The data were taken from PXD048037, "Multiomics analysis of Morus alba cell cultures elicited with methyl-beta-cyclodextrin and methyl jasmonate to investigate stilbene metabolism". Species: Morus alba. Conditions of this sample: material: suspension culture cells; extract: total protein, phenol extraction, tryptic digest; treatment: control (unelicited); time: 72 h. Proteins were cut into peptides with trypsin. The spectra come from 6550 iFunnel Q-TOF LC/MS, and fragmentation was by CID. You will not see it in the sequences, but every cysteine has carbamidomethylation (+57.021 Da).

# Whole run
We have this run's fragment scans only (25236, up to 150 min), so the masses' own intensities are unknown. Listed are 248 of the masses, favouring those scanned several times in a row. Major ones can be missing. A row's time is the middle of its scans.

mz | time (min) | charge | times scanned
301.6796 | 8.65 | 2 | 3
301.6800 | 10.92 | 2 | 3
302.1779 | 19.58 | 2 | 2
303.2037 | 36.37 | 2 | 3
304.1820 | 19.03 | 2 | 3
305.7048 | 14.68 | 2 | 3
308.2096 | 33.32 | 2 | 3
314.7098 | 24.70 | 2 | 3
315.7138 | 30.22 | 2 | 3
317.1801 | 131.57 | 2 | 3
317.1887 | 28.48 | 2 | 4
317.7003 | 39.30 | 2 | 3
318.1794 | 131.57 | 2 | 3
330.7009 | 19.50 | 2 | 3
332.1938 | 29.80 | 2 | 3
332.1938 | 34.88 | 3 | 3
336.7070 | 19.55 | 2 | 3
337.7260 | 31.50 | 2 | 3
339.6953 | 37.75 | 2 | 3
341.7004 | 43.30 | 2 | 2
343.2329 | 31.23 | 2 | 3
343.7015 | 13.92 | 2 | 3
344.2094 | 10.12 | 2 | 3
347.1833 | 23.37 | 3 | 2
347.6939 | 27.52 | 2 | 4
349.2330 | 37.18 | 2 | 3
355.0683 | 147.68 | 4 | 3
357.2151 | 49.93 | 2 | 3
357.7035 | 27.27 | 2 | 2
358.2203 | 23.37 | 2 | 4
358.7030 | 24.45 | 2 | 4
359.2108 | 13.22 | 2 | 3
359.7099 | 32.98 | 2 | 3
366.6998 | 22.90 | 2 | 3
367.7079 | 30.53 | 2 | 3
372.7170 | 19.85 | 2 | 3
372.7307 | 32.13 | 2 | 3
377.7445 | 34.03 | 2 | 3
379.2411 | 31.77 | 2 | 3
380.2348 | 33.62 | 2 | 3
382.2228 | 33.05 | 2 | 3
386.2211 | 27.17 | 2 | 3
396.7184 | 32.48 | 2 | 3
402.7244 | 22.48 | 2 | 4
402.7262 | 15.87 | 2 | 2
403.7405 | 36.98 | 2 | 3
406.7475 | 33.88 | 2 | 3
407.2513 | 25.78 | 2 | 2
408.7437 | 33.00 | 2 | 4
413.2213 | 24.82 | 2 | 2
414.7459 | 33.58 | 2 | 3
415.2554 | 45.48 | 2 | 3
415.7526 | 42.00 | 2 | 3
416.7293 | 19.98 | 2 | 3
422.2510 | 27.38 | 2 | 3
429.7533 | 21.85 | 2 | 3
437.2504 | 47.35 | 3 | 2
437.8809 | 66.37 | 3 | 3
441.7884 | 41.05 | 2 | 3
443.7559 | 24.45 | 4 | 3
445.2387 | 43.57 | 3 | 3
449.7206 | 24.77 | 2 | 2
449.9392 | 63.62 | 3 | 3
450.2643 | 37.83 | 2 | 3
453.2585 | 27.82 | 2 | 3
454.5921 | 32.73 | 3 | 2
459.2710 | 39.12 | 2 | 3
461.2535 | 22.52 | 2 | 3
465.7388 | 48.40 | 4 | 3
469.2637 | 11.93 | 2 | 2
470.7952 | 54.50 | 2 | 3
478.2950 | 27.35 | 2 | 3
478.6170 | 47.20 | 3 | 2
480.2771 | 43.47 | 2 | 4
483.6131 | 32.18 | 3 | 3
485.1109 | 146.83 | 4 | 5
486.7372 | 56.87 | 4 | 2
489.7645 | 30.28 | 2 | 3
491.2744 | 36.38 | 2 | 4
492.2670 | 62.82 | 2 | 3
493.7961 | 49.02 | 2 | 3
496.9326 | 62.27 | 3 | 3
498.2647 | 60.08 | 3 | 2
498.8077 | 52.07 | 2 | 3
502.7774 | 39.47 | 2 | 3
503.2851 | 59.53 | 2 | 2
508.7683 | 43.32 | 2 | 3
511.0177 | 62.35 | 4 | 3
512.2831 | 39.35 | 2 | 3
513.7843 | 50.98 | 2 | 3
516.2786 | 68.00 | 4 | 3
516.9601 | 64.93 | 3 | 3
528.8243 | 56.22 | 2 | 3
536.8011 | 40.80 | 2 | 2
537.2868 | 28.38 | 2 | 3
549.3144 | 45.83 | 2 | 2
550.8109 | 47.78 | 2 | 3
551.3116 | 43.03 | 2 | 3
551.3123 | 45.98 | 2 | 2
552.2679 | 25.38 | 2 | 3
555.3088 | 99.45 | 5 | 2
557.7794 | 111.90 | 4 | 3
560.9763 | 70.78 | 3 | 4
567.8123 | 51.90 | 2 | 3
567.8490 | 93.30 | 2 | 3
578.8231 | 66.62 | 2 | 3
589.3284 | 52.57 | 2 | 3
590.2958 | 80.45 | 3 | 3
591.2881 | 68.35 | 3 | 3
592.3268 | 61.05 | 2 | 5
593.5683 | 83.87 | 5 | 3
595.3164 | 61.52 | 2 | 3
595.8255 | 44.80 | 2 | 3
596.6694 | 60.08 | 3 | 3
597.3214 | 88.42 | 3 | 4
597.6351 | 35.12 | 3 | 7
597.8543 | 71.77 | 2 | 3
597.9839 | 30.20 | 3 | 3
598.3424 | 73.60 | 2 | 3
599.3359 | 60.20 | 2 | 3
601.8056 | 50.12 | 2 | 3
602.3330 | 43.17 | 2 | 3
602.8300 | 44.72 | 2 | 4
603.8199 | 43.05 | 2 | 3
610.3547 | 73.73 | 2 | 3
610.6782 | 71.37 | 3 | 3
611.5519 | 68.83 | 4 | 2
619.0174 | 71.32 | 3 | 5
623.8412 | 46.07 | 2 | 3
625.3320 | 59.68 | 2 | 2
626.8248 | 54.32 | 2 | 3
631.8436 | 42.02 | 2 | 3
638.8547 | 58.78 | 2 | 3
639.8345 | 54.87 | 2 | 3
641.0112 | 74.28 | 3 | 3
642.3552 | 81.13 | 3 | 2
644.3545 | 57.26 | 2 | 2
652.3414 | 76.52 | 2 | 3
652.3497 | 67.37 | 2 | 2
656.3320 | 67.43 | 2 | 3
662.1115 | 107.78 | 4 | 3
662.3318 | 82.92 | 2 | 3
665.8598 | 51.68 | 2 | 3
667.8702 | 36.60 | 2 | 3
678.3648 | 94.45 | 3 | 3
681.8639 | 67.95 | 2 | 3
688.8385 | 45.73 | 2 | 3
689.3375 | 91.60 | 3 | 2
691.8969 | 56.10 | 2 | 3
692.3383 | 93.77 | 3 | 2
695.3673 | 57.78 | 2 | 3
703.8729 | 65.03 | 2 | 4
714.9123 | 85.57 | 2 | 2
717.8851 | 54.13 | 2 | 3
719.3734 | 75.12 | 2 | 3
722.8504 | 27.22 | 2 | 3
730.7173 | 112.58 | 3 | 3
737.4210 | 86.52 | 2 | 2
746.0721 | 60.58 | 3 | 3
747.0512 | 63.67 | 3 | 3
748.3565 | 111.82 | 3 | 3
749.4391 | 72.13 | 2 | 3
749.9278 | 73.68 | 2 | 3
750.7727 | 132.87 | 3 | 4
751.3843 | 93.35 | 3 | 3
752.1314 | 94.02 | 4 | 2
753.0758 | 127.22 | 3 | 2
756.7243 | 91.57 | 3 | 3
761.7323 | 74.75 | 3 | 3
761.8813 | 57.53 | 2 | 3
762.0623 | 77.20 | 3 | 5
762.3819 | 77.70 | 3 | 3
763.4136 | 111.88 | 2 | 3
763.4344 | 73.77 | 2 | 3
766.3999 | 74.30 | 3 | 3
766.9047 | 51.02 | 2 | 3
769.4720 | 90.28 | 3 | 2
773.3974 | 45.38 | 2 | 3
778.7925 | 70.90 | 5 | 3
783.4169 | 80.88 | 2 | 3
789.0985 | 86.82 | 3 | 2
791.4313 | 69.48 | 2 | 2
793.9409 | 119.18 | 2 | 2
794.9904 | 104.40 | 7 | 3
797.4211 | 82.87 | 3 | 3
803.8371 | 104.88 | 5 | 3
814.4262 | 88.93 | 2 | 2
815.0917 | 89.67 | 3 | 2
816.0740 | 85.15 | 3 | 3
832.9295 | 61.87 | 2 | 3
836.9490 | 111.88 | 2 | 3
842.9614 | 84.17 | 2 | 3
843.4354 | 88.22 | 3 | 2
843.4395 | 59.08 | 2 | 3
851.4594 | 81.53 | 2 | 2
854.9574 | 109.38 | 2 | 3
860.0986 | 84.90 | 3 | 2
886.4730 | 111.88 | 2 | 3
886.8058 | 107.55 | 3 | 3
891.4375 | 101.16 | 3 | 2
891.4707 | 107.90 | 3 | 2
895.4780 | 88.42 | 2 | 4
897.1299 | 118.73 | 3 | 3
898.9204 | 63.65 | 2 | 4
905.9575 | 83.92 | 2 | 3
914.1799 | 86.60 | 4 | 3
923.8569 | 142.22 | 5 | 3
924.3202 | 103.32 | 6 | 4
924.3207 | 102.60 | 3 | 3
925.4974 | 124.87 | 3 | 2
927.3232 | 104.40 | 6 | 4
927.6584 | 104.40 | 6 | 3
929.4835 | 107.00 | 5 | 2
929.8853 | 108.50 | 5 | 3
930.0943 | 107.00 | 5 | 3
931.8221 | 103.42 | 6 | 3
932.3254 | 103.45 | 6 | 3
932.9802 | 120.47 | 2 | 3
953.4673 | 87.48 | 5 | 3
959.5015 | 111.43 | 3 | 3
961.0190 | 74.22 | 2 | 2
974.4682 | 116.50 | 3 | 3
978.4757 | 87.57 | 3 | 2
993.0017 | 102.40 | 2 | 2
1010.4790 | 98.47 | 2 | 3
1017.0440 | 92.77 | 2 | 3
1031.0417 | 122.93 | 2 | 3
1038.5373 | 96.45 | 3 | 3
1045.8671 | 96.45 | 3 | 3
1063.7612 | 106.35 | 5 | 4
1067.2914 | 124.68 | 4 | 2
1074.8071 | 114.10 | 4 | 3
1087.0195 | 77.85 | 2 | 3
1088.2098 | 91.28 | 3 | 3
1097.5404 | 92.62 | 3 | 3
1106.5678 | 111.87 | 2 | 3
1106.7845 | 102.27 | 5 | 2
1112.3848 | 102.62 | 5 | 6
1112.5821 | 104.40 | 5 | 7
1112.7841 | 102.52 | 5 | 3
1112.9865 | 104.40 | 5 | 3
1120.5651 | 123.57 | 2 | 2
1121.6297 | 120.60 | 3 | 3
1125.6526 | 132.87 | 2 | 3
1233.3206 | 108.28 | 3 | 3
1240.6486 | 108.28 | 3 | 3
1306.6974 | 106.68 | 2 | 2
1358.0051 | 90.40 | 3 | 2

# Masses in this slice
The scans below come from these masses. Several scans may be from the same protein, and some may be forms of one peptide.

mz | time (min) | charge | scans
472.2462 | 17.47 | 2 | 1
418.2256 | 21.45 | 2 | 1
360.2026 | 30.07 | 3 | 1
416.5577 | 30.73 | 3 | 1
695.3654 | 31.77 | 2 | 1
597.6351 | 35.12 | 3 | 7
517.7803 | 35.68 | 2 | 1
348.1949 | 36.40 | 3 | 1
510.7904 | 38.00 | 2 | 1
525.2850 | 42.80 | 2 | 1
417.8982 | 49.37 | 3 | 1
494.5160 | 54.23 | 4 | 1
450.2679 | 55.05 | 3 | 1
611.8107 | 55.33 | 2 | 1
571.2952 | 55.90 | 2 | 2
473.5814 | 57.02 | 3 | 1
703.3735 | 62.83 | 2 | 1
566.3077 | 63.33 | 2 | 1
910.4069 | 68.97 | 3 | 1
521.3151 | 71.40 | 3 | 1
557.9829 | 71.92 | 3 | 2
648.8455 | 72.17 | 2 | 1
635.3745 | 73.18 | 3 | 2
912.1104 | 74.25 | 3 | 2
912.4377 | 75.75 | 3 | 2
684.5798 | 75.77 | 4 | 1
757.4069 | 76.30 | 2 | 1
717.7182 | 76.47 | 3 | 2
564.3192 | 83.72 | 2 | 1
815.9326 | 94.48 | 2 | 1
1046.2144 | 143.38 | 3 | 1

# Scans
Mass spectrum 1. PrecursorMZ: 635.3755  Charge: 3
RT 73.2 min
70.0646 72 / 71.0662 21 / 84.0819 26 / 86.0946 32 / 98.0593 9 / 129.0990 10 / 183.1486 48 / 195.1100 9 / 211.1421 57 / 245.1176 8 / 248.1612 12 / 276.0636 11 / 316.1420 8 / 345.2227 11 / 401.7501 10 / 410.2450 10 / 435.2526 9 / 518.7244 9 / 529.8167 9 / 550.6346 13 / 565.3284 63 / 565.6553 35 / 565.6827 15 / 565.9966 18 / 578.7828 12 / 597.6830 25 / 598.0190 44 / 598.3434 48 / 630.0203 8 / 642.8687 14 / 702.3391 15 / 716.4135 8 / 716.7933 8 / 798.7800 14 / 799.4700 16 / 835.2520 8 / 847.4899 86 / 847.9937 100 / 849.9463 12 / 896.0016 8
Possible peptides:
#1 LPPPSKPLDLDLTIVSAK - tentative
Explained peaks:
y12++: 642.8687
y16++: 847.4899
y16+++: 565.3284
y17++: 896.0016
b2: 211.1421
b10++: 529.8167
a2: 183.1486
immonium P: 70.0646
immonium L/I: 86.0946
y16++ 13C: 847.9937

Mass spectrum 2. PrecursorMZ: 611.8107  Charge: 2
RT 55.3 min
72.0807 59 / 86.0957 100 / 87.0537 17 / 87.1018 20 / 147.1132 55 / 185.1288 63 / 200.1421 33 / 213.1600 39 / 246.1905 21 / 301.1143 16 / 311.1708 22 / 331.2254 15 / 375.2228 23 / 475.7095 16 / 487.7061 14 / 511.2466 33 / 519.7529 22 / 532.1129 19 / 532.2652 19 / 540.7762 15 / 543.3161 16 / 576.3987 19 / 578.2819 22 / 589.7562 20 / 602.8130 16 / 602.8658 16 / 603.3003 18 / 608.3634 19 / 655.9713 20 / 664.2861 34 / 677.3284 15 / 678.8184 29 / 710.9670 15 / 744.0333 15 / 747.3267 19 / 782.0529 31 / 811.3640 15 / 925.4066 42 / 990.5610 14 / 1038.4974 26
Possible peptides:
#1 IAINFCEEVK - firm
Explained peaks:
y1: 147.1132
y3: 375.2228
y5: 664.2861
y6: 811.3640
y7: 925.4066
y8: 1038.4974
y8++: 519.7529
b2: 185.1288
p-H2O++: 602.8130
p-NH3++: 603.3003
immonium V: 72.0807
immonium L/I: 86.0957

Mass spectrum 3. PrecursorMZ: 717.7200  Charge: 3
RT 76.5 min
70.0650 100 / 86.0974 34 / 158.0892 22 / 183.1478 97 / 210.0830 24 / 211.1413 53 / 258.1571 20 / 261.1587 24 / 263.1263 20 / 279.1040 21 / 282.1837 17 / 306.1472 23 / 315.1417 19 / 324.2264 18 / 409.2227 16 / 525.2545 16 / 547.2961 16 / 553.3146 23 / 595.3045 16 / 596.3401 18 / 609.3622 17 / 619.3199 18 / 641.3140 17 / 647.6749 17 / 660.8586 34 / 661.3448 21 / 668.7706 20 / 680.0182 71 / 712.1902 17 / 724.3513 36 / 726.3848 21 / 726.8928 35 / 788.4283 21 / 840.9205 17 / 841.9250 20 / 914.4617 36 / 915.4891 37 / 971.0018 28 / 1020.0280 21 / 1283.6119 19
Possible peptides:
#1 IPLFSAAGLPHSEIAAQICR - good
Explained peaks:
y11++: 641.3140
y13++: 726.3848
y16++: 840.9205
y17++: 914.4617
y18++: 971.0018
y18+++: 647.6749
y19+++: 680.0182
b2: 211.1413
b3: 324.2264
b12++: 596.3401
b13++: 660.8586
b16++: 788.4283
a2: 183.1478
internal-LF: 261.1587
immonium P: 70.0650
immonium L/I: 86.0974
y13++ 13C: 726.8928

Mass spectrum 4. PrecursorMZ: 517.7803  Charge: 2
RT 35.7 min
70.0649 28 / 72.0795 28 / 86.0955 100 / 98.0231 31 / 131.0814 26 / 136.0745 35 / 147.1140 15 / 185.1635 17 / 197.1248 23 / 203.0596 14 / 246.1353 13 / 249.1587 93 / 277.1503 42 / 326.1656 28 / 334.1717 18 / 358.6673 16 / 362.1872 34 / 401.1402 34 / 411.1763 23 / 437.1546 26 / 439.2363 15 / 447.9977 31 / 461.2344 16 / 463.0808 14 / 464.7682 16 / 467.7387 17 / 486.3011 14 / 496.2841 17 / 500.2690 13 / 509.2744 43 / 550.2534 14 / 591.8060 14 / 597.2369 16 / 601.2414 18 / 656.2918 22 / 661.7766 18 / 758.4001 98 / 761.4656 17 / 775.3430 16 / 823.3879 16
Possible peptides:
#1 LYGTNPLEK - good
Explained peaks:
y1: 147.1140
y4: 486.3011
y7: 758.4001
y8++: 461.2344
b2: 277.1503
b3: 334.1717
a2: 249.1587
p-NH3++: 509.2744
immonium P: 70.0649
immonium L/I: 86.0955
immonium Y: 136.0745

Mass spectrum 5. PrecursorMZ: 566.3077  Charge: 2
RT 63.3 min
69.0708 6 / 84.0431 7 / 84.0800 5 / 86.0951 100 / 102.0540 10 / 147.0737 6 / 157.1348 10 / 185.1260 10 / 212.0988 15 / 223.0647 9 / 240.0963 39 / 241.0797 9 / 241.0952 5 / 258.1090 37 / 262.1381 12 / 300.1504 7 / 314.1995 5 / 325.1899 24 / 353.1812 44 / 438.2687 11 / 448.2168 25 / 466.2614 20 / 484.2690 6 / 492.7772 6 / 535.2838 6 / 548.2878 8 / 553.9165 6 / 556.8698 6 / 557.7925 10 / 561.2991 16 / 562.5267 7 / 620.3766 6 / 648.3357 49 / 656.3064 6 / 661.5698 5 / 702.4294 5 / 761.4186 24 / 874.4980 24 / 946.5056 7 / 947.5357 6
Possible peptides:
#1 EQILSIWDK - firm
Explained peaks:
y2: 262.1381
y3: 448.2168
y4: 561.2991
y5: 648.3357
y6: 761.4186
y7: 874.4980
b2: 258.1090
b4: 484.2690
y8-H2O++: 492.7772
b2-H2O: 240.0963
b2-NH3: 241.0797
b3-H2O: 353.1812
b4-H2O: 466.2614
a1: 102.0540
p-NH3++: 557.7925
immonium E-H2O: 84.0431
immonium K-NH3: 84.0800
immonium L/I: 86.0951

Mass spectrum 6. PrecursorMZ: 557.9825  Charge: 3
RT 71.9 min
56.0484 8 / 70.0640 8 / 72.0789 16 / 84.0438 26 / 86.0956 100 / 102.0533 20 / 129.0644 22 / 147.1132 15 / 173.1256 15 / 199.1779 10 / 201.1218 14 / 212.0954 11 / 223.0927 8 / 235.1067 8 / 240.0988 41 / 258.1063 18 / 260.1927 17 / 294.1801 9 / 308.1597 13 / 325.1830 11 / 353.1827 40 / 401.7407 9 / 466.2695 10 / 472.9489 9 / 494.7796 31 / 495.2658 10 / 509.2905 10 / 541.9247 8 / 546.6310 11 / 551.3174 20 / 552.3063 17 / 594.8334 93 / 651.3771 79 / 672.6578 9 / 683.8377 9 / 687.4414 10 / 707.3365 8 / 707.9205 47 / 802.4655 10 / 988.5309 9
Against scan 5, the neutral mass is about 540.32 Da heavier. The peaks in common include scan 5's b2. Moved by the same mass: scan 5's y2 to 802.4655 (y7 here), y3 to 988.5309 (y8 here).
Possible peptides:
#1 EQILSIWDKAEVIK - firm
Explained peaks:
y1: 147.1132
y2: 260.1927
y6: 687.4414
y7: 802.4655
y7++: 401.7407
y8: 988.5309
y8++: 494.7796
y9++: 551.3174
y10++: 594.8334
y11++: 651.3771
y12++: 707.9205
b2: 258.1063
b2-H2O: 240.0988
b3-H2O: 353.1827
b4-H2O: 466.2695
a1: 102.0533
p-NH3+++: 552.3063
internal-LS: 201.1218
immonium V: 72.0789
immonium E-H2O: 84.0438
immonium L/I: 86.0956

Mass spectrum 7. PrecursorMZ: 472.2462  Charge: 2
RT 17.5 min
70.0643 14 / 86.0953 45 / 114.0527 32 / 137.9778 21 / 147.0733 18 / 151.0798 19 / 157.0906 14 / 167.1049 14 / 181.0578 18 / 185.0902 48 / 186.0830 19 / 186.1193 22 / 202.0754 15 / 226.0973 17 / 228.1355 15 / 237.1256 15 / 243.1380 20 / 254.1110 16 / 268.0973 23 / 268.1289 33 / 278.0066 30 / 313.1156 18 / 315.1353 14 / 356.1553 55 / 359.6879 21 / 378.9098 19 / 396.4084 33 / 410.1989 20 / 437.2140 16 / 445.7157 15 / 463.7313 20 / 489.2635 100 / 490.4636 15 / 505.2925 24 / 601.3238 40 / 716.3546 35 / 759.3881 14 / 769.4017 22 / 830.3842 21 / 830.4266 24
Possible peptides:
#1 [+42.0106]-AANGVPSTGK - good
Explained peaks:
y5: 489.2635
y8: 759.3881
y9: 830.4266
b1: 114.0527
b2: 185.0902
b4: 356.1553
b5-H2O: 437.2140
p-NH3++: 463.7313
immonium P: 70.0643

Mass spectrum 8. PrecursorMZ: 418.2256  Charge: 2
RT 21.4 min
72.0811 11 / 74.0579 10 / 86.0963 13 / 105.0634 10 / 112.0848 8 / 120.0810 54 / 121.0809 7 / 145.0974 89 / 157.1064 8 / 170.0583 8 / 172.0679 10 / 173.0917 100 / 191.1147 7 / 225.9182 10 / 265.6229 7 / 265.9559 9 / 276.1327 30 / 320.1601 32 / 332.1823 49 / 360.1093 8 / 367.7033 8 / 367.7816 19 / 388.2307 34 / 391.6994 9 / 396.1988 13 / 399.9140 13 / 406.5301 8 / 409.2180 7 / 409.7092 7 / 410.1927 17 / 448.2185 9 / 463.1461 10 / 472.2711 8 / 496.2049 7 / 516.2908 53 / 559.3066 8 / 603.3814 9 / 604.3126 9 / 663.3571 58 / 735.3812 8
Possible peptides:
#1 TAFQGVGR - firm
Explained peaks:
y4: 388.2307
y5: 516.2908
y6: 663.3571
y6++: 332.1823
y7++: 367.7033
b2: 173.0917
b3: 320.1601
b4: 448.2185
b6: 604.3126
a2: 145.0974
p-H2O++: 409.2180
p-NH3++: 409.7092
internal-FQ: 276.1327
immonium V: 72.0811
immonium F: 120.0810

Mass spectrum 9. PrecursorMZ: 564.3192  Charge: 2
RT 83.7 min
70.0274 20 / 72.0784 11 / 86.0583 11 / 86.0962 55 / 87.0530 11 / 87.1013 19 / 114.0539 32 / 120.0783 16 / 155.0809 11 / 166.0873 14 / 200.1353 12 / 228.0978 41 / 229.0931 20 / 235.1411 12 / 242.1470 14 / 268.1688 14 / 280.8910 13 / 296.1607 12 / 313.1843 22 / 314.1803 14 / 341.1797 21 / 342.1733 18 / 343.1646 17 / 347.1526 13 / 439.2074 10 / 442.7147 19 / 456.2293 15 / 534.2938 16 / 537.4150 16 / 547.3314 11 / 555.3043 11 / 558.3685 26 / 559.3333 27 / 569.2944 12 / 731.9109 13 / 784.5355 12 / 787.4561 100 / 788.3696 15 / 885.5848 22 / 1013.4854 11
Possible peptides:
#1 [+42.0106]-ANIDIEGLLK - good
Explained peaks:
y7: 787.4561
b1: 114.0539
b2: 228.0978
b3: 341.1797
b5: 569.2944
a3: 313.1843
p-H2O++: 555.3043
immonium L/I: 86.0962

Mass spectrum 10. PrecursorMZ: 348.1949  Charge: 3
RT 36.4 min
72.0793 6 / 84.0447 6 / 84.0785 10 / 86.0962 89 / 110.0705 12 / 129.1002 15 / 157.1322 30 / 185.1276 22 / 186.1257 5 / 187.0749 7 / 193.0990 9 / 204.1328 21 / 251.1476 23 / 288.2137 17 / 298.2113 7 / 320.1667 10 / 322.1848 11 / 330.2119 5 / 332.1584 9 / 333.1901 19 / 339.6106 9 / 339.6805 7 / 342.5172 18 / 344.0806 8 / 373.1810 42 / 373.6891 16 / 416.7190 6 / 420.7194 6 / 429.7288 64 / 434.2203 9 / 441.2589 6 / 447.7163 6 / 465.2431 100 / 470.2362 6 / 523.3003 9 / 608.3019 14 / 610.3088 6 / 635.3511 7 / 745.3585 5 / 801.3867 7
Possible peptides:
#1 LAIHFQEGK - firm
Explained peaks:
y2: 204.1328
y5: 608.3019
y6: 745.3585
y6++: 373.1810
y7++: 429.7288
y8++: 465.2431
b2: 185.1276
b3: 298.2113
y1-H2O: 129.1002
y7-H2O++: 420.7194
a2: 157.1322
p-NH3+++: 342.5172
internal-IH: 251.1476
internal-AIH: 322.1848
immonium E-H2O: 84.0447
immonium L/I: 86.0962
immonium H: 110.0705

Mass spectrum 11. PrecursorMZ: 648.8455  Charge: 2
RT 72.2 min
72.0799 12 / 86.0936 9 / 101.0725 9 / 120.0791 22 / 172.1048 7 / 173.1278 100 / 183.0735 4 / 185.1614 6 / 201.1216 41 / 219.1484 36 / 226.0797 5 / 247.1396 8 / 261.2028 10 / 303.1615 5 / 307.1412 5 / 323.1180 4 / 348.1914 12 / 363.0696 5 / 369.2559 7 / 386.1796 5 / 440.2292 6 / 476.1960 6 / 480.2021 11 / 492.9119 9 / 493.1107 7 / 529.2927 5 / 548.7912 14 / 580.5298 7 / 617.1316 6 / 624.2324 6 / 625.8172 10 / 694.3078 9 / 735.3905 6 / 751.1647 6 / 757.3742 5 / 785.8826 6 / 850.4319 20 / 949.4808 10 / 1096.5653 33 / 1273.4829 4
Possible peptides:
#1 TVFVDNVDFLK - good
Explained peaks:
y6: 735.3905
y7: 850.4319
y8: 949.4808
y9: 1096.5653
y9++: 548.7912
b2: 201.1216
b3: 348.1914
b7-H2O: 757.3742
a2: 173.1278
immonium V: 72.0799
immonium L/I: 86.0936
immonium F: 120.0791

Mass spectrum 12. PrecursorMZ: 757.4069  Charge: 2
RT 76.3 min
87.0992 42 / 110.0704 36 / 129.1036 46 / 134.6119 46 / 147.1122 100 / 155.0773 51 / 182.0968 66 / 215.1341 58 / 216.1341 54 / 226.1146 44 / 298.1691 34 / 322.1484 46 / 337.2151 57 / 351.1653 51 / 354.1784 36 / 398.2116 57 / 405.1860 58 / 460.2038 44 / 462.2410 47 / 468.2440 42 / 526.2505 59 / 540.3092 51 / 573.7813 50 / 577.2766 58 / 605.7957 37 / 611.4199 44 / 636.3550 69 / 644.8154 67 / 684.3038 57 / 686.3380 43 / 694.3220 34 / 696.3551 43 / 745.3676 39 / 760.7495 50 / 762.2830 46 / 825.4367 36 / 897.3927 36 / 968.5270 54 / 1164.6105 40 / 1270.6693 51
Possible peptides: no confident match

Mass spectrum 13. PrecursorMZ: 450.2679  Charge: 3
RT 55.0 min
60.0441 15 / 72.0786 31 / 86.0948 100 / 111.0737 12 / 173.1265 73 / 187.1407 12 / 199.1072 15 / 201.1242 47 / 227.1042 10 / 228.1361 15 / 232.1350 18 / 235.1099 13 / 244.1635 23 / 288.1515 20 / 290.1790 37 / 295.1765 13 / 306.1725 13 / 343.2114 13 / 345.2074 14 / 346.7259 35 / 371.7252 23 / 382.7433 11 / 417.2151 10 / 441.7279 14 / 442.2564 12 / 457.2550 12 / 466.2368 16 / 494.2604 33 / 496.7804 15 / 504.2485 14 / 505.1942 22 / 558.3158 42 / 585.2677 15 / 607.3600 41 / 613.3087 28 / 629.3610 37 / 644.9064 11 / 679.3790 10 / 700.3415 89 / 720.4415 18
Possible peptides:
#1 SGLHVILASNIPK - good
Explained peaks:
y2: 244.1635
y5: 558.3158
y6: 629.3610
y7++: 371.7252
b6: 607.3600
b7: 720.4415
b10++: 496.7804
b6-H2O++: 295.1765
a1: 60.0441
immonium V: 72.0786
immonium L/I: 86.0948

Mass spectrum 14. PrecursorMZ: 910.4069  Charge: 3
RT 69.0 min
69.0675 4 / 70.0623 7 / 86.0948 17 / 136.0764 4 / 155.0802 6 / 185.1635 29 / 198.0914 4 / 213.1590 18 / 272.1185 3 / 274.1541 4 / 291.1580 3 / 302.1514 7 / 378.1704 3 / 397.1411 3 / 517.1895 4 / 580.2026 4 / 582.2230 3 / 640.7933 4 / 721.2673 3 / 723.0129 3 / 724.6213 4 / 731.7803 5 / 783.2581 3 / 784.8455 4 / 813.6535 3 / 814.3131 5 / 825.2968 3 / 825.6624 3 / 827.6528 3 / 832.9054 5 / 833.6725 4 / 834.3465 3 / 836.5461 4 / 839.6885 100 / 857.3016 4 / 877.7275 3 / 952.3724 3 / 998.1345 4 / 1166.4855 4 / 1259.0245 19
Possible peptides:
#1 VIPGFMCQGGDFTAGNGTGGESIYGSK plus a sodium ion in place of a proton (+21.982 Da), site not determined - speculative
Explained peaks:
y25++: 1259.0245
y25+++: 839.6885
b2: 213.1590
a2: 185.1635
internal-PGF: 302.1514
immonium P: 70.0623
immonium L/I: 86.0948
immonium Y: 136.0764

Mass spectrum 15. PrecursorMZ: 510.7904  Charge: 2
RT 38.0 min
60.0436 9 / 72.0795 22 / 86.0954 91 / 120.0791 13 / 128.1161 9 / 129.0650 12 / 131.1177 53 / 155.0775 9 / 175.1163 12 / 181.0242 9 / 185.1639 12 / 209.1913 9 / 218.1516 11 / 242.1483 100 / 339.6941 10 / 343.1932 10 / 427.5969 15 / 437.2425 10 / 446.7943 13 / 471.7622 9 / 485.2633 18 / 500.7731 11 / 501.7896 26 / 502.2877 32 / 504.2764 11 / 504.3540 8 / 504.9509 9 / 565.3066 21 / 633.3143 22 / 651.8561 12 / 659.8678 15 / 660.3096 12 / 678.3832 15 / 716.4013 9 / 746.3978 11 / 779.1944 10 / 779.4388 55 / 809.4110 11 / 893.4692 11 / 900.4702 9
Possible peptides:
#1 LQTLQYVR - good
Explained peaks:
y1: 175.1163
y3: 437.2425
y4: 565.3066
y5: 678.3832
y5++: 339.6941
y6: 779.4388
b2: 242.1483
b3: 343.1932
p-H2O++: 501.7896
p-NH3++: 502.2877
internal-LQYV: 504.2764
immonium V: 72.0795
immonium L/I: 86.0954

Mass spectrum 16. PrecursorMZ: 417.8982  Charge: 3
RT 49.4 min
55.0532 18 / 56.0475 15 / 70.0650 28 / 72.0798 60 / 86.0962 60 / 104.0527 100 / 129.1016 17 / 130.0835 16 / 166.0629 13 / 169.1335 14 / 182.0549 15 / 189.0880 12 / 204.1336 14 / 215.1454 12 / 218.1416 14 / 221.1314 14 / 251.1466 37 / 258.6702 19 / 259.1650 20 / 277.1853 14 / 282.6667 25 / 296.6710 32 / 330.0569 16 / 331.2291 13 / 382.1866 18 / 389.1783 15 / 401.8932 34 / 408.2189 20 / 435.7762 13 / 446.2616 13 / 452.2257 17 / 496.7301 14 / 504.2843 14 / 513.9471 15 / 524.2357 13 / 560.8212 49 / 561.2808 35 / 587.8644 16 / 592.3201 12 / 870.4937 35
Possible peptides:
#1 MIHPIVDDLAK - firm
Explained peaks:
y3: 331.2291
y4: 446.2616
y5: 561.2808
y8: 870.4937
y9++: 504.2843
y10++: 560.8212
b3: 382.1866
b5: 592.3201
b5++: 296.6710
y1-H2O: 129.1016
b8-H2O++: 452.2257
immonium P: 70.0650
immonium V: 72.0798
immonium L/I: 86.0962
immonium M: 104.0527

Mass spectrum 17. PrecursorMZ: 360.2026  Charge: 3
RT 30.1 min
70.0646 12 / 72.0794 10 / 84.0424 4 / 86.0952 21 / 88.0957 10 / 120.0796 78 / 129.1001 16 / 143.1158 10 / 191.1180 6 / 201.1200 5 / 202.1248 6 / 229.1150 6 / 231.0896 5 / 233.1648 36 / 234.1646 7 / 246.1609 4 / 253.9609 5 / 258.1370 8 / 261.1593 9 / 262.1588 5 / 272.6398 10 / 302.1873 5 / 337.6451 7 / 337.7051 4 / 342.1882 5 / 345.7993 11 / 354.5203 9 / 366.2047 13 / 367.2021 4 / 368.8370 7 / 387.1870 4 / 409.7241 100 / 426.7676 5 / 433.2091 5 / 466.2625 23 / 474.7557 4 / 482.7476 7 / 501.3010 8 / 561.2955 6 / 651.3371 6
Possible peptides:
#1 FLSGLKEER - firm
Explained peaks:
y3: 433.2091
y4: 561.2955
y6++: 366.2047
y7++: 409.7241
y8++: 466.2625
b2: 261.1593
y4-NH3++: 272.6398
a2: 233.1648
p-NH3+++: 354.5203
internal-KEE: 387.1870
immonium L/I: 86.0952
immonium F: 120.0796

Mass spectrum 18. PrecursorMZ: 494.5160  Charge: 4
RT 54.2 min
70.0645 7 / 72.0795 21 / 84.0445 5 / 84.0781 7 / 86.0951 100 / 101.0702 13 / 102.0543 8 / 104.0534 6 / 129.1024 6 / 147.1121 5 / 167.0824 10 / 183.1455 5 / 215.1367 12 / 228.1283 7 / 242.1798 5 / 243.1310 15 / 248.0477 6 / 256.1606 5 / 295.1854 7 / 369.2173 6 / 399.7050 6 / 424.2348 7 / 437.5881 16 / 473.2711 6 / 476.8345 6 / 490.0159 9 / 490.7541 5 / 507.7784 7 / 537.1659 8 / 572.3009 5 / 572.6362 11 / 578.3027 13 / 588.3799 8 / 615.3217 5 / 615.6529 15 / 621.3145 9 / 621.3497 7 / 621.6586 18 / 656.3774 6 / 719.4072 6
Possible peptides:
#1 LEEEKESVLAQMAELKK - good
Explained peaks:
y1: 147.1121
y6: 719.4072
y7++: 424.2348
y15+++: 578.3027
y16+++: 621.3145
b2: 243.1310
y1-H2O: 129.1024
y9-NH3++: 507.7784
a2: 215.1367
p-H2O++++: 490.0159
immonium V: 72.0795
immonium E-H2O: 84.0445
immonium L/I: 86.0951
immonium Q: 101.0702
immonium E: 102.0543
immonium M: 104.0534

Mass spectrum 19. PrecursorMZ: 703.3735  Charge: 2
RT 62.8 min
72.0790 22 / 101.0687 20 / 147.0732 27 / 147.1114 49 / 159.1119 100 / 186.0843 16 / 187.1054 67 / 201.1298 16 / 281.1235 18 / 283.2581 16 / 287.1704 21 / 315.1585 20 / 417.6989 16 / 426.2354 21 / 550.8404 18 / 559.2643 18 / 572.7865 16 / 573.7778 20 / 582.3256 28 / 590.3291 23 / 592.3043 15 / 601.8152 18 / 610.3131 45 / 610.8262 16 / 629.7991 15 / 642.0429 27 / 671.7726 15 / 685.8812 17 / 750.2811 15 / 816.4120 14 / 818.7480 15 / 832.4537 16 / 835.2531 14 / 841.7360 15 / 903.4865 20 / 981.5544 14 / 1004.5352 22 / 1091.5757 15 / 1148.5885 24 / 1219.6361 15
Possible peptides: unassigned

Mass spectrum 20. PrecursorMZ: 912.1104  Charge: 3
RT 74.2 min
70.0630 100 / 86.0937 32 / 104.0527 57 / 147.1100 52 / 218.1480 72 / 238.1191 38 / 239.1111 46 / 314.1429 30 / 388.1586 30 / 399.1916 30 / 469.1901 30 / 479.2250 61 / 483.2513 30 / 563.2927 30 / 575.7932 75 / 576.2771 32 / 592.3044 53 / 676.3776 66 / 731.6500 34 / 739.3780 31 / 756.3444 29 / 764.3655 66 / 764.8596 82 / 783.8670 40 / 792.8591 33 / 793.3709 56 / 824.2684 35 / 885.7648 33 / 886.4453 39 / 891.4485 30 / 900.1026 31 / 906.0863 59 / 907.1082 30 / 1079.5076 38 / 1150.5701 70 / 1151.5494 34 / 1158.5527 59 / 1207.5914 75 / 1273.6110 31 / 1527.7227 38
Possible peptides:
#1 HTGPGILSMANAGPGTNGSQFFICTAK - firm
Explained peaks:
y1: 147.1100
y2: 218.1480
y4: 479.2250
y5: 592.3044
y6: 739.3780
y7: 886.4453
y10: 1158.5527
y14: 1527.7227
y14++: 764.3655
b2: 239.1111
b6: 563.2927
b7: 676.3776
b10++: 483.2513
b12: 1150.5701
b12++: 575.7932
b13: 1207.5914
y15-H2O++: 783.8670
p-H2O+++: 906.0863
internal-ANAG: 314.1429
immonium P: 70.0630
immonium L/I: 86.0937
immonium M: 104.0527

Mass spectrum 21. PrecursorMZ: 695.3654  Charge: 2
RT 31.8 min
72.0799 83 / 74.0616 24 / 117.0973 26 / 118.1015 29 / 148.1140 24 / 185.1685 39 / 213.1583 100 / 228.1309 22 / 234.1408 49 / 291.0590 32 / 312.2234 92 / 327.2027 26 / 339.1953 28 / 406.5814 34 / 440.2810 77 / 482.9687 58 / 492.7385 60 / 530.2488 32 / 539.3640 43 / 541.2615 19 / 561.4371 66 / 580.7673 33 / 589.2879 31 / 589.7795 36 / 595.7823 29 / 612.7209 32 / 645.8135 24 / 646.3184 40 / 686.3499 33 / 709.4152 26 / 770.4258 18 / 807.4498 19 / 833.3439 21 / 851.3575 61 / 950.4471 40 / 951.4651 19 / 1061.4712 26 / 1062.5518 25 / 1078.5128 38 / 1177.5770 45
Possible peptides:
#1 VLVQVNTSGEESK - good
Explained peaks:
y2: 234.1408
y8: 851.3575
y9: 950.4471
y10: 1078.5128
y11: 1177.5770
y11++: 589.2879
b2: 213.1583
b3: 312.2234
b4: 440.2810
b5: 539.3640
y10-NH3: 1061.4712
y11-NH3++: 580.7673
a2: 185.1685
p-H2O++: 686.3499
internal-VQV: 327.2027
immonium V: 72.0799

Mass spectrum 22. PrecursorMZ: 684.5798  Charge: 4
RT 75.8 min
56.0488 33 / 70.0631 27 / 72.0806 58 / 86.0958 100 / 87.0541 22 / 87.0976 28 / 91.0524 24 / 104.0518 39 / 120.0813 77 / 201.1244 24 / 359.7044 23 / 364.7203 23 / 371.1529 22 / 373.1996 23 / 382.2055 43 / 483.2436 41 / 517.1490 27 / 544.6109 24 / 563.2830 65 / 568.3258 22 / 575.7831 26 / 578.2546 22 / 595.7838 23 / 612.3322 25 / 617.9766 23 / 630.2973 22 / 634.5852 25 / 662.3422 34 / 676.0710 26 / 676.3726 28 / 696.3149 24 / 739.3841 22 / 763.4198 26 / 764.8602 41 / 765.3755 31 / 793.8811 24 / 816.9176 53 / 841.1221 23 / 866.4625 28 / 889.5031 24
Possible peptides:
#1 HTGPGILSMANAGPGTN[+0.9840]GSQFFICTAK - tentative
#2 HTGPGILSMANAGPGTNGSQ[+0.9840]FFICTAK - speculative
The peaks do not settle the modification site.
Explained peaks for the first candidate:
y6: 739.3841
y14++: 764.8602
b6: 563.2830
b7: 676.3726
b8: 763.4198
b8++: 382.2055
b10++: 483.2436
b12++: 575.7831
y2-NH3: 201.1244
b8-H2O++: 373.1996
b13-NH3++: 595.7838
internal-PGTN[+0.9840]: 371.1529
immonium P: 70.0631
immonium L/I: 86.0958
immonium N: 87.0541
immonium M: 104.0518
immonium F: 120.0813

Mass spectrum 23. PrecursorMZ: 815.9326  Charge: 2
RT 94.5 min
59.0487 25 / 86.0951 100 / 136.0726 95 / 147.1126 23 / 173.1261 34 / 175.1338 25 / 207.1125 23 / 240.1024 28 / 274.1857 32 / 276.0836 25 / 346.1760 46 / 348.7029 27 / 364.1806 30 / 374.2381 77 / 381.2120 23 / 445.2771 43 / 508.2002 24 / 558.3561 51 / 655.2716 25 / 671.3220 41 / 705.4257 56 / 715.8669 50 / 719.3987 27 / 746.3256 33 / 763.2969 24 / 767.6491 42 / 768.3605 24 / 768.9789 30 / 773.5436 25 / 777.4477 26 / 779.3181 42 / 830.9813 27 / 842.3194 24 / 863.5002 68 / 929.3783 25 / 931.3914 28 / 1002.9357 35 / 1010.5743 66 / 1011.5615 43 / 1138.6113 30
Possible peptides:
#1 LSYEQFSAFLANIK - firm
Explained peaks:
y1: 147.1126
y3: 374.2381
y4: 445.2771
y5: 558.3561
y6: 705.4257
y8: 863.5002
y9: 1010.5743
y10: 1138.6113
y12++: 715.8669
b3: 364.1806
b6: 768.3605
b3-H2O: 346.1760
a2: 173.1261
internal-SYEQ: 508.2002
immonium L/I: 86.0951

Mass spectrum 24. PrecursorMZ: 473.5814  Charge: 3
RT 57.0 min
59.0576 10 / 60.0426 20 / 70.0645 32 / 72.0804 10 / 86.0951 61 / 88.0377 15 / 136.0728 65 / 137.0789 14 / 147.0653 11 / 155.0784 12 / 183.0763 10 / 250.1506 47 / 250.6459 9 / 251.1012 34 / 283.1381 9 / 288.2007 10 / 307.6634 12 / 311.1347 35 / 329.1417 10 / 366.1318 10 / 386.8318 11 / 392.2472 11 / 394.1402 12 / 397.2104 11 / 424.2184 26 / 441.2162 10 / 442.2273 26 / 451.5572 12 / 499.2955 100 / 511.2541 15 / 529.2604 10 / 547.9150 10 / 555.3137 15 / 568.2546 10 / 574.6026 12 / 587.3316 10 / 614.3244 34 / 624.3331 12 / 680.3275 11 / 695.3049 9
Possible peptides:
#1 EAGALLSYDPNLR - firm
Explained peaks:
y2: 288.2007
y4: 499.2955
y4++: 250.1506
y5: 614.3244
y5++: 307.6634
b4: 329.1417
b5: 442.2273
b6: 555.3137
b2-H2O: 183.0763
b4-H2O: 311.1347
b5-H2O: 424.2184
b7-H2O: 624.3331
internal-SY: 251.1012
immonium P: 70.0645
immonium L/I: 86.0951
immonium D: 88.0377
immonium Y: 136.0728

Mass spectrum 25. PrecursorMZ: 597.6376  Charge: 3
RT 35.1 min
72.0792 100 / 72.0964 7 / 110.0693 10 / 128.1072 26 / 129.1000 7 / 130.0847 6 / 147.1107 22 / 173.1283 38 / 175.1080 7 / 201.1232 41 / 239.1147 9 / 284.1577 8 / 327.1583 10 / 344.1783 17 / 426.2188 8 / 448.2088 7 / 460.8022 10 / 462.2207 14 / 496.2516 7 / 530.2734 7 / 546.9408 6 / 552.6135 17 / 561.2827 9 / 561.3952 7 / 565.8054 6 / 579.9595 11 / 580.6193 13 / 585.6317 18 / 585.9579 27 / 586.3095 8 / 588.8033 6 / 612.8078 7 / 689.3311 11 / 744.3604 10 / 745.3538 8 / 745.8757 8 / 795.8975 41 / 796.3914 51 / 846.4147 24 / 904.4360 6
Possible peptides: unidentified

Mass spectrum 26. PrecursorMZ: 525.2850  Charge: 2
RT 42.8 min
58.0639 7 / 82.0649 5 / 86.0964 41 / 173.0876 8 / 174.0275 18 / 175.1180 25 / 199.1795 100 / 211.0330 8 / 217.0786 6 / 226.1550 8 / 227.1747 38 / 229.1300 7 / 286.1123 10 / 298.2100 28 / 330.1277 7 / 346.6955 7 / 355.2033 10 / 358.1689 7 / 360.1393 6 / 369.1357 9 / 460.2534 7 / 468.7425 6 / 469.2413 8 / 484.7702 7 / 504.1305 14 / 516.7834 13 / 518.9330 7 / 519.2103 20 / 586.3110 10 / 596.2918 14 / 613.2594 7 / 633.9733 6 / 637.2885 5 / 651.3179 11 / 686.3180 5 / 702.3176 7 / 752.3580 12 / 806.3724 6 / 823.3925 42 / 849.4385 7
Possible peptides:
#1 LLATEEFAR - firm
Explained peaks:
y1: 175.1180
y5: 651.3179
y6: 752.3580
y7: 823.3925
y8++: 468.7425
b2: 227.1747
b3: 298.2100
y2-NH3: 229.1300
y7-NH3: 806.3724
a2: 199.1795
internal-TEE: 360.1393
immonium L/I: 86.0964

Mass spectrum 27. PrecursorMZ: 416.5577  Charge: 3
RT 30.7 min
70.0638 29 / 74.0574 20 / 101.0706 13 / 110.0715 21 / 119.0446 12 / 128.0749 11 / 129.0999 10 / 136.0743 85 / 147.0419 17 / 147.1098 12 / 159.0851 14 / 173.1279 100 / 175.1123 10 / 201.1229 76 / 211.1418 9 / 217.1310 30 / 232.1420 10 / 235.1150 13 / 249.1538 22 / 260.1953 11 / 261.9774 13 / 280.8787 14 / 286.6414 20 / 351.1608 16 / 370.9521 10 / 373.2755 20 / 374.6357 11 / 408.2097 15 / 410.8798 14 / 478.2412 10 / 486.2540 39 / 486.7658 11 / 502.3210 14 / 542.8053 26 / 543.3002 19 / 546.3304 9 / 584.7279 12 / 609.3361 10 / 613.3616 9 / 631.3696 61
Possible peptides:
#1 YLRPQEAGWK - good
Explained peaks:
y7++: 408.2097
y8++: 486.2540
y9++: 542.8053
b3++: 217.1310
y5-H2O++: 286.6414
y6-NH3++: 351.1608
p-NH3+++: 410.8798
immonium P: 70.0638
immonium Q: 101.0706
immonium Y: 136.0743

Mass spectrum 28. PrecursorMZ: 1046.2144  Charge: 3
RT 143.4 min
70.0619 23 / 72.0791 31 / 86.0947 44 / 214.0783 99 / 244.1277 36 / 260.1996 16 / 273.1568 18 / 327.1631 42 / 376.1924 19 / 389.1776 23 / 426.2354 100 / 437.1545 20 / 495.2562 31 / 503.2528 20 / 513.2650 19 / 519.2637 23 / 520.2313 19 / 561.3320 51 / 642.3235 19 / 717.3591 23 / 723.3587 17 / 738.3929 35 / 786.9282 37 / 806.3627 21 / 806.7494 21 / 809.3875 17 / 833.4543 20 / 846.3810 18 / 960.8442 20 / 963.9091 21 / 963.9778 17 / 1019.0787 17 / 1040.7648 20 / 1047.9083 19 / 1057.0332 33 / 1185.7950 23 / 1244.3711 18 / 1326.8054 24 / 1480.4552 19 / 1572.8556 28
Possible peptides:
#1 [+27.9949]-GQIVSFGEMLIDFVPTVSGVSLAEAPGFLK - tentative
Explained peaks:
y2: 260.1996
y5: 561.3320
y16: 1572.8556
y16++: 786.9282
b2: 214.0783
b3: 327.1631
b4: 426.2354
b5: 513.2650
b7: 717.3591
b5-H2O: 495.2562
b6-H2O: 642.3235
internal-VSG: 244.1277
immonium V: 72.0791
immonium L/I: 86.0947

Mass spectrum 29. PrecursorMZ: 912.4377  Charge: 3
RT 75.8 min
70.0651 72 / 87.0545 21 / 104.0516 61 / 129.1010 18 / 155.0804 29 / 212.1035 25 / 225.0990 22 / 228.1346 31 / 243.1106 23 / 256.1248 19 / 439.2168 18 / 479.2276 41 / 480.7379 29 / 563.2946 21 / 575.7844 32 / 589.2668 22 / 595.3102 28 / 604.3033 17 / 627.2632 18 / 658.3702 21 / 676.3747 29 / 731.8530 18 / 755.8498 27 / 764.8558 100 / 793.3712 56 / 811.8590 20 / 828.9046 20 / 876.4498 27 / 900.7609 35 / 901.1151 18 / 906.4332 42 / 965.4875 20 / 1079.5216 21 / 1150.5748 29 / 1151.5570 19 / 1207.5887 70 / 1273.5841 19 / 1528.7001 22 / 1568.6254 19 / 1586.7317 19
Against scan 20, this peptide measures about 0.98 Da heavier. Shared peaks include scan 20's b6, b7, b12, b12++, b13 and y4. Shifted by that mass, divided by the ion's charge: scan 20's y14 to 1528.7001, y14++ to 764.8558.
Possible peptides:
#1 HTGPGILSMANAGPGTN[+0.9840]GSQFFICTAK - fair
#2 HTGPGILSMANAGPGTNGSQ[+0.9840]FFICTAK - speculative
The peaks do not settle the modification site.
Explained peaks for the first candidate:
y4: 479.2276
y11: 1273.5841
y14: 1528.7001
y14++: 764.8558
y15++: 793.3712
b6: 563.2946
b7: 676.3747
b10: 965.4875
b11: 1079.5216
b12: 1150.5748
b12++: 575.7844
b13: 1207.5887
b13++: 604.3033
b16++: 731.8530
y1-H2O: 129.1010
y14-H2O++: 755.8498
b7-H2O: 658.3702
b9-H2O: 876.4498
p-H2O+++: 906.4332
internal-GP: 155.0804
internal-GPG: 212.1035
internal-NAG: 243.1106
immonium P: 70.0651
immonium N: 87.0545
immonium M: 104.0516

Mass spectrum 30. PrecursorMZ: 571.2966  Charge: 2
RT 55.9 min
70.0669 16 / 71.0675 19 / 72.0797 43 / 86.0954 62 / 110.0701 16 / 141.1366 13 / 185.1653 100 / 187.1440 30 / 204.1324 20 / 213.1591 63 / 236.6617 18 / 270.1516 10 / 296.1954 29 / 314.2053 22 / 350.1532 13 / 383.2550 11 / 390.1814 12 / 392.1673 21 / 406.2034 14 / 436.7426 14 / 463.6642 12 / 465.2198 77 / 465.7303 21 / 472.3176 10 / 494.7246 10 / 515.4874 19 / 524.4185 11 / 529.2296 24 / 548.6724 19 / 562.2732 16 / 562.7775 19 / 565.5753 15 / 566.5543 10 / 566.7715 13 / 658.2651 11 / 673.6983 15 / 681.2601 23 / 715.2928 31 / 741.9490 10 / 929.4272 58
Possible peptides:
#1 LVTLGEHGCR - firm
Explained peaks:
y3: 392.1673
y4: 529.2296
y5: 658.2651
y6: 715.2928
y8: 929.4272
y8++: 465.2198
b2: 213.1591
b3: 314.2053
b3-H2O: 296.1954
a2: 185.1653
p-NH3++: 562.7775
immonium V: 72.0797
immonium L/I: 86.0954
immonium H: 110.0701

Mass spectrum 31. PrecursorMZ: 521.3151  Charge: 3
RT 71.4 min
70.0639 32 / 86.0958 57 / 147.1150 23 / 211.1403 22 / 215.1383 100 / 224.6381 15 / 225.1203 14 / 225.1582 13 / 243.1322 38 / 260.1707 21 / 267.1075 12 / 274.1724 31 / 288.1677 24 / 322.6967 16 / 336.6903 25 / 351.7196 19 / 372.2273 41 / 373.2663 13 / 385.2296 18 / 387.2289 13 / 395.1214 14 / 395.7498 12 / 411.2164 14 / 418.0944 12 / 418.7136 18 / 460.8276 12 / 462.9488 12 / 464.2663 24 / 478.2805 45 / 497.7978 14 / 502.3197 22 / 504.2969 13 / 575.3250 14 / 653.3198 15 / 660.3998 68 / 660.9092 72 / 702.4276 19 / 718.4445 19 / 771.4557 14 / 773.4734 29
Possible peptides:
#1 ELPRPPVASLELIK - good
Explained peaks:
y1: 147.1150
y4: 502.3197
y6: 702.4276
y6++: 351.7196
y7: 773.4734
y12++: 660.3998
b2: 243.1322
b2-H2O: 225.1203
b4-H2O: 478.2805
b5-H2O: 575.3250
b5-H2O++: 288.1677
b6-H2O++: 336.6903
b7-H2O: 771.4557
a2: 215.1383
internal-LP: 211.1403
immonium P: 70.0639
immonium L/I: 86.0958

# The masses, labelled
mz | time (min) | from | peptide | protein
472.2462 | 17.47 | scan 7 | [+42.0106]-AANGVPSTGK | fructokinase (W9RP12)
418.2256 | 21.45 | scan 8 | TAFQGVGR | UBA and UBX domain-containing protein (W9R470)
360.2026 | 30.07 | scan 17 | FLSGLKEER | 6-phosphogluconate dehydrogenase, decarboxylating (W9RDY0)
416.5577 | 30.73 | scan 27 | YLRPQEAGWK | Calnexin homolog (W9S9M2)
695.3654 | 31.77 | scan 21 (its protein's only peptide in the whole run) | VLVQVNTSGEESK | Pyridoxal phosphate homeostasis protein (W9RHF7) (rests on one peptide)
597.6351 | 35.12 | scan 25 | no label | -
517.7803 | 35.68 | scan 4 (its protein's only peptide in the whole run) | LYGTNPLEK | glutathione transferase (W9RF77) (rests on one peptide)
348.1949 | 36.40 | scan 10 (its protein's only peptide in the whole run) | LAIHFQEGK | Chromo domain-containing protein LHP1 (W9RTM2) (rests on one peptide)
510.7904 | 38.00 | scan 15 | LQTLQYVR | biotin synthase (W9RFB7)
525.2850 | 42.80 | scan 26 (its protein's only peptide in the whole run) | LLATEEFAR | Uncharacterized protein (W9RCG4) (rests on one peptide)
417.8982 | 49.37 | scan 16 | MIHPIVDDLAK | Thioredoxin M4 (W9QYV9)
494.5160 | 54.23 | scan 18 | LEEEKESVLAQMAELKK | Putative prefoldin subunit 4 (W9RI55)
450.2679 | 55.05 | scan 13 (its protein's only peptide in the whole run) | SGLHVILASNIPK | Ubiquitin carboxyl-terminal hydrolase 12 (W9RZK9) (rests on one peptide)
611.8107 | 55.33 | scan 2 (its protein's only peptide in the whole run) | IAINFCEEVK | L-ascorbate peroxidase (W9T0Q6) (rests on one peptide)
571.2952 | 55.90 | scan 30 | LVTLGEHGCR | fructokinase (W9RP12)
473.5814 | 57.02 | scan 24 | EAGALLSYDPNLR | fructokinase (W9RP12)
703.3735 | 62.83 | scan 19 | no label | -
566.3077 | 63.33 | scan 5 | EQILSIWDK | fructokinase (W9RP12)
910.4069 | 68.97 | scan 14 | VIPGFMCQGGDFTAGNGTGGESIYGSK and a sodium ion in place of a proton (+21.982 Da), position not fixed by the fragments (only a guess) | Peptidyl-prolyl cis-trans isomerase (W9QSX5), if the peptide is right
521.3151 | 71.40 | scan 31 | ELPRPPVASLELIK | Cell division cycle 5-like protein (W9RI03)
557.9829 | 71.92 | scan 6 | EQILSIWDKAEVIK | fructokinase (W9RP12)
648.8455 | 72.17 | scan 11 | TVFVDNVDFLK | Lactoylglutathione lyase (W9RWM6)
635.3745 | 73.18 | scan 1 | LPPPSKPLDLDLTIVSAK (uncertain) | C2 domain-containing protein (W9QXX3), if the peptide is right
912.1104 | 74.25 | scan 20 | HTGPGILSMANAGPGTNGSQFFICTAK | Peptidyl-prolyl cis-trans isomerase (W9QSX5)
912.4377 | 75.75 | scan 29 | HTGPGILSMANAGPGTN[+0.9840]GSQFFICTAK (site uncertain) | Peptidyl-prolyl cis-trans isomerase (W9QSX5)
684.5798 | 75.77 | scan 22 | HTGPGILSMANAGPGTN[+0.9840]GSQFFICTAK (only a guess) | Peptidyl-prolyl cis-trans isomerase (W9QSX5), if the peptide is right
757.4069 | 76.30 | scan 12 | no label | -
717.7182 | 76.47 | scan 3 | IPLFSAAGLPHSEIAAQICR | V-type proton ATPase subunit (W9QL95)
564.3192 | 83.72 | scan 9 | [+42.0106]-ANIDIEGLLK | Pyruvate kinase (W9RLI9)
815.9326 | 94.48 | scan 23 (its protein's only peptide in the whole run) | LSYEQFSAFLANIK | At4g15545-like C-terminal domain-containing protein (W9REQ7) (rests on one peptide)
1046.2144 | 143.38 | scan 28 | [+27.9949]-GQIVSFGEMLIDFVPTVSGVSLAEAPGFLK (only a guess) | fructokinase (W9RP12), if the peptide is right

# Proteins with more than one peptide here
- Scans 5, 6, 7, 24 and 30: 5 peptides of fructokinase (L484_003616, W9RP12, Morus notabilis). These scans cover residues 2-11, 166-178, 190-203 and 235-244 of its 330 residues. Scan 28 may belong here too.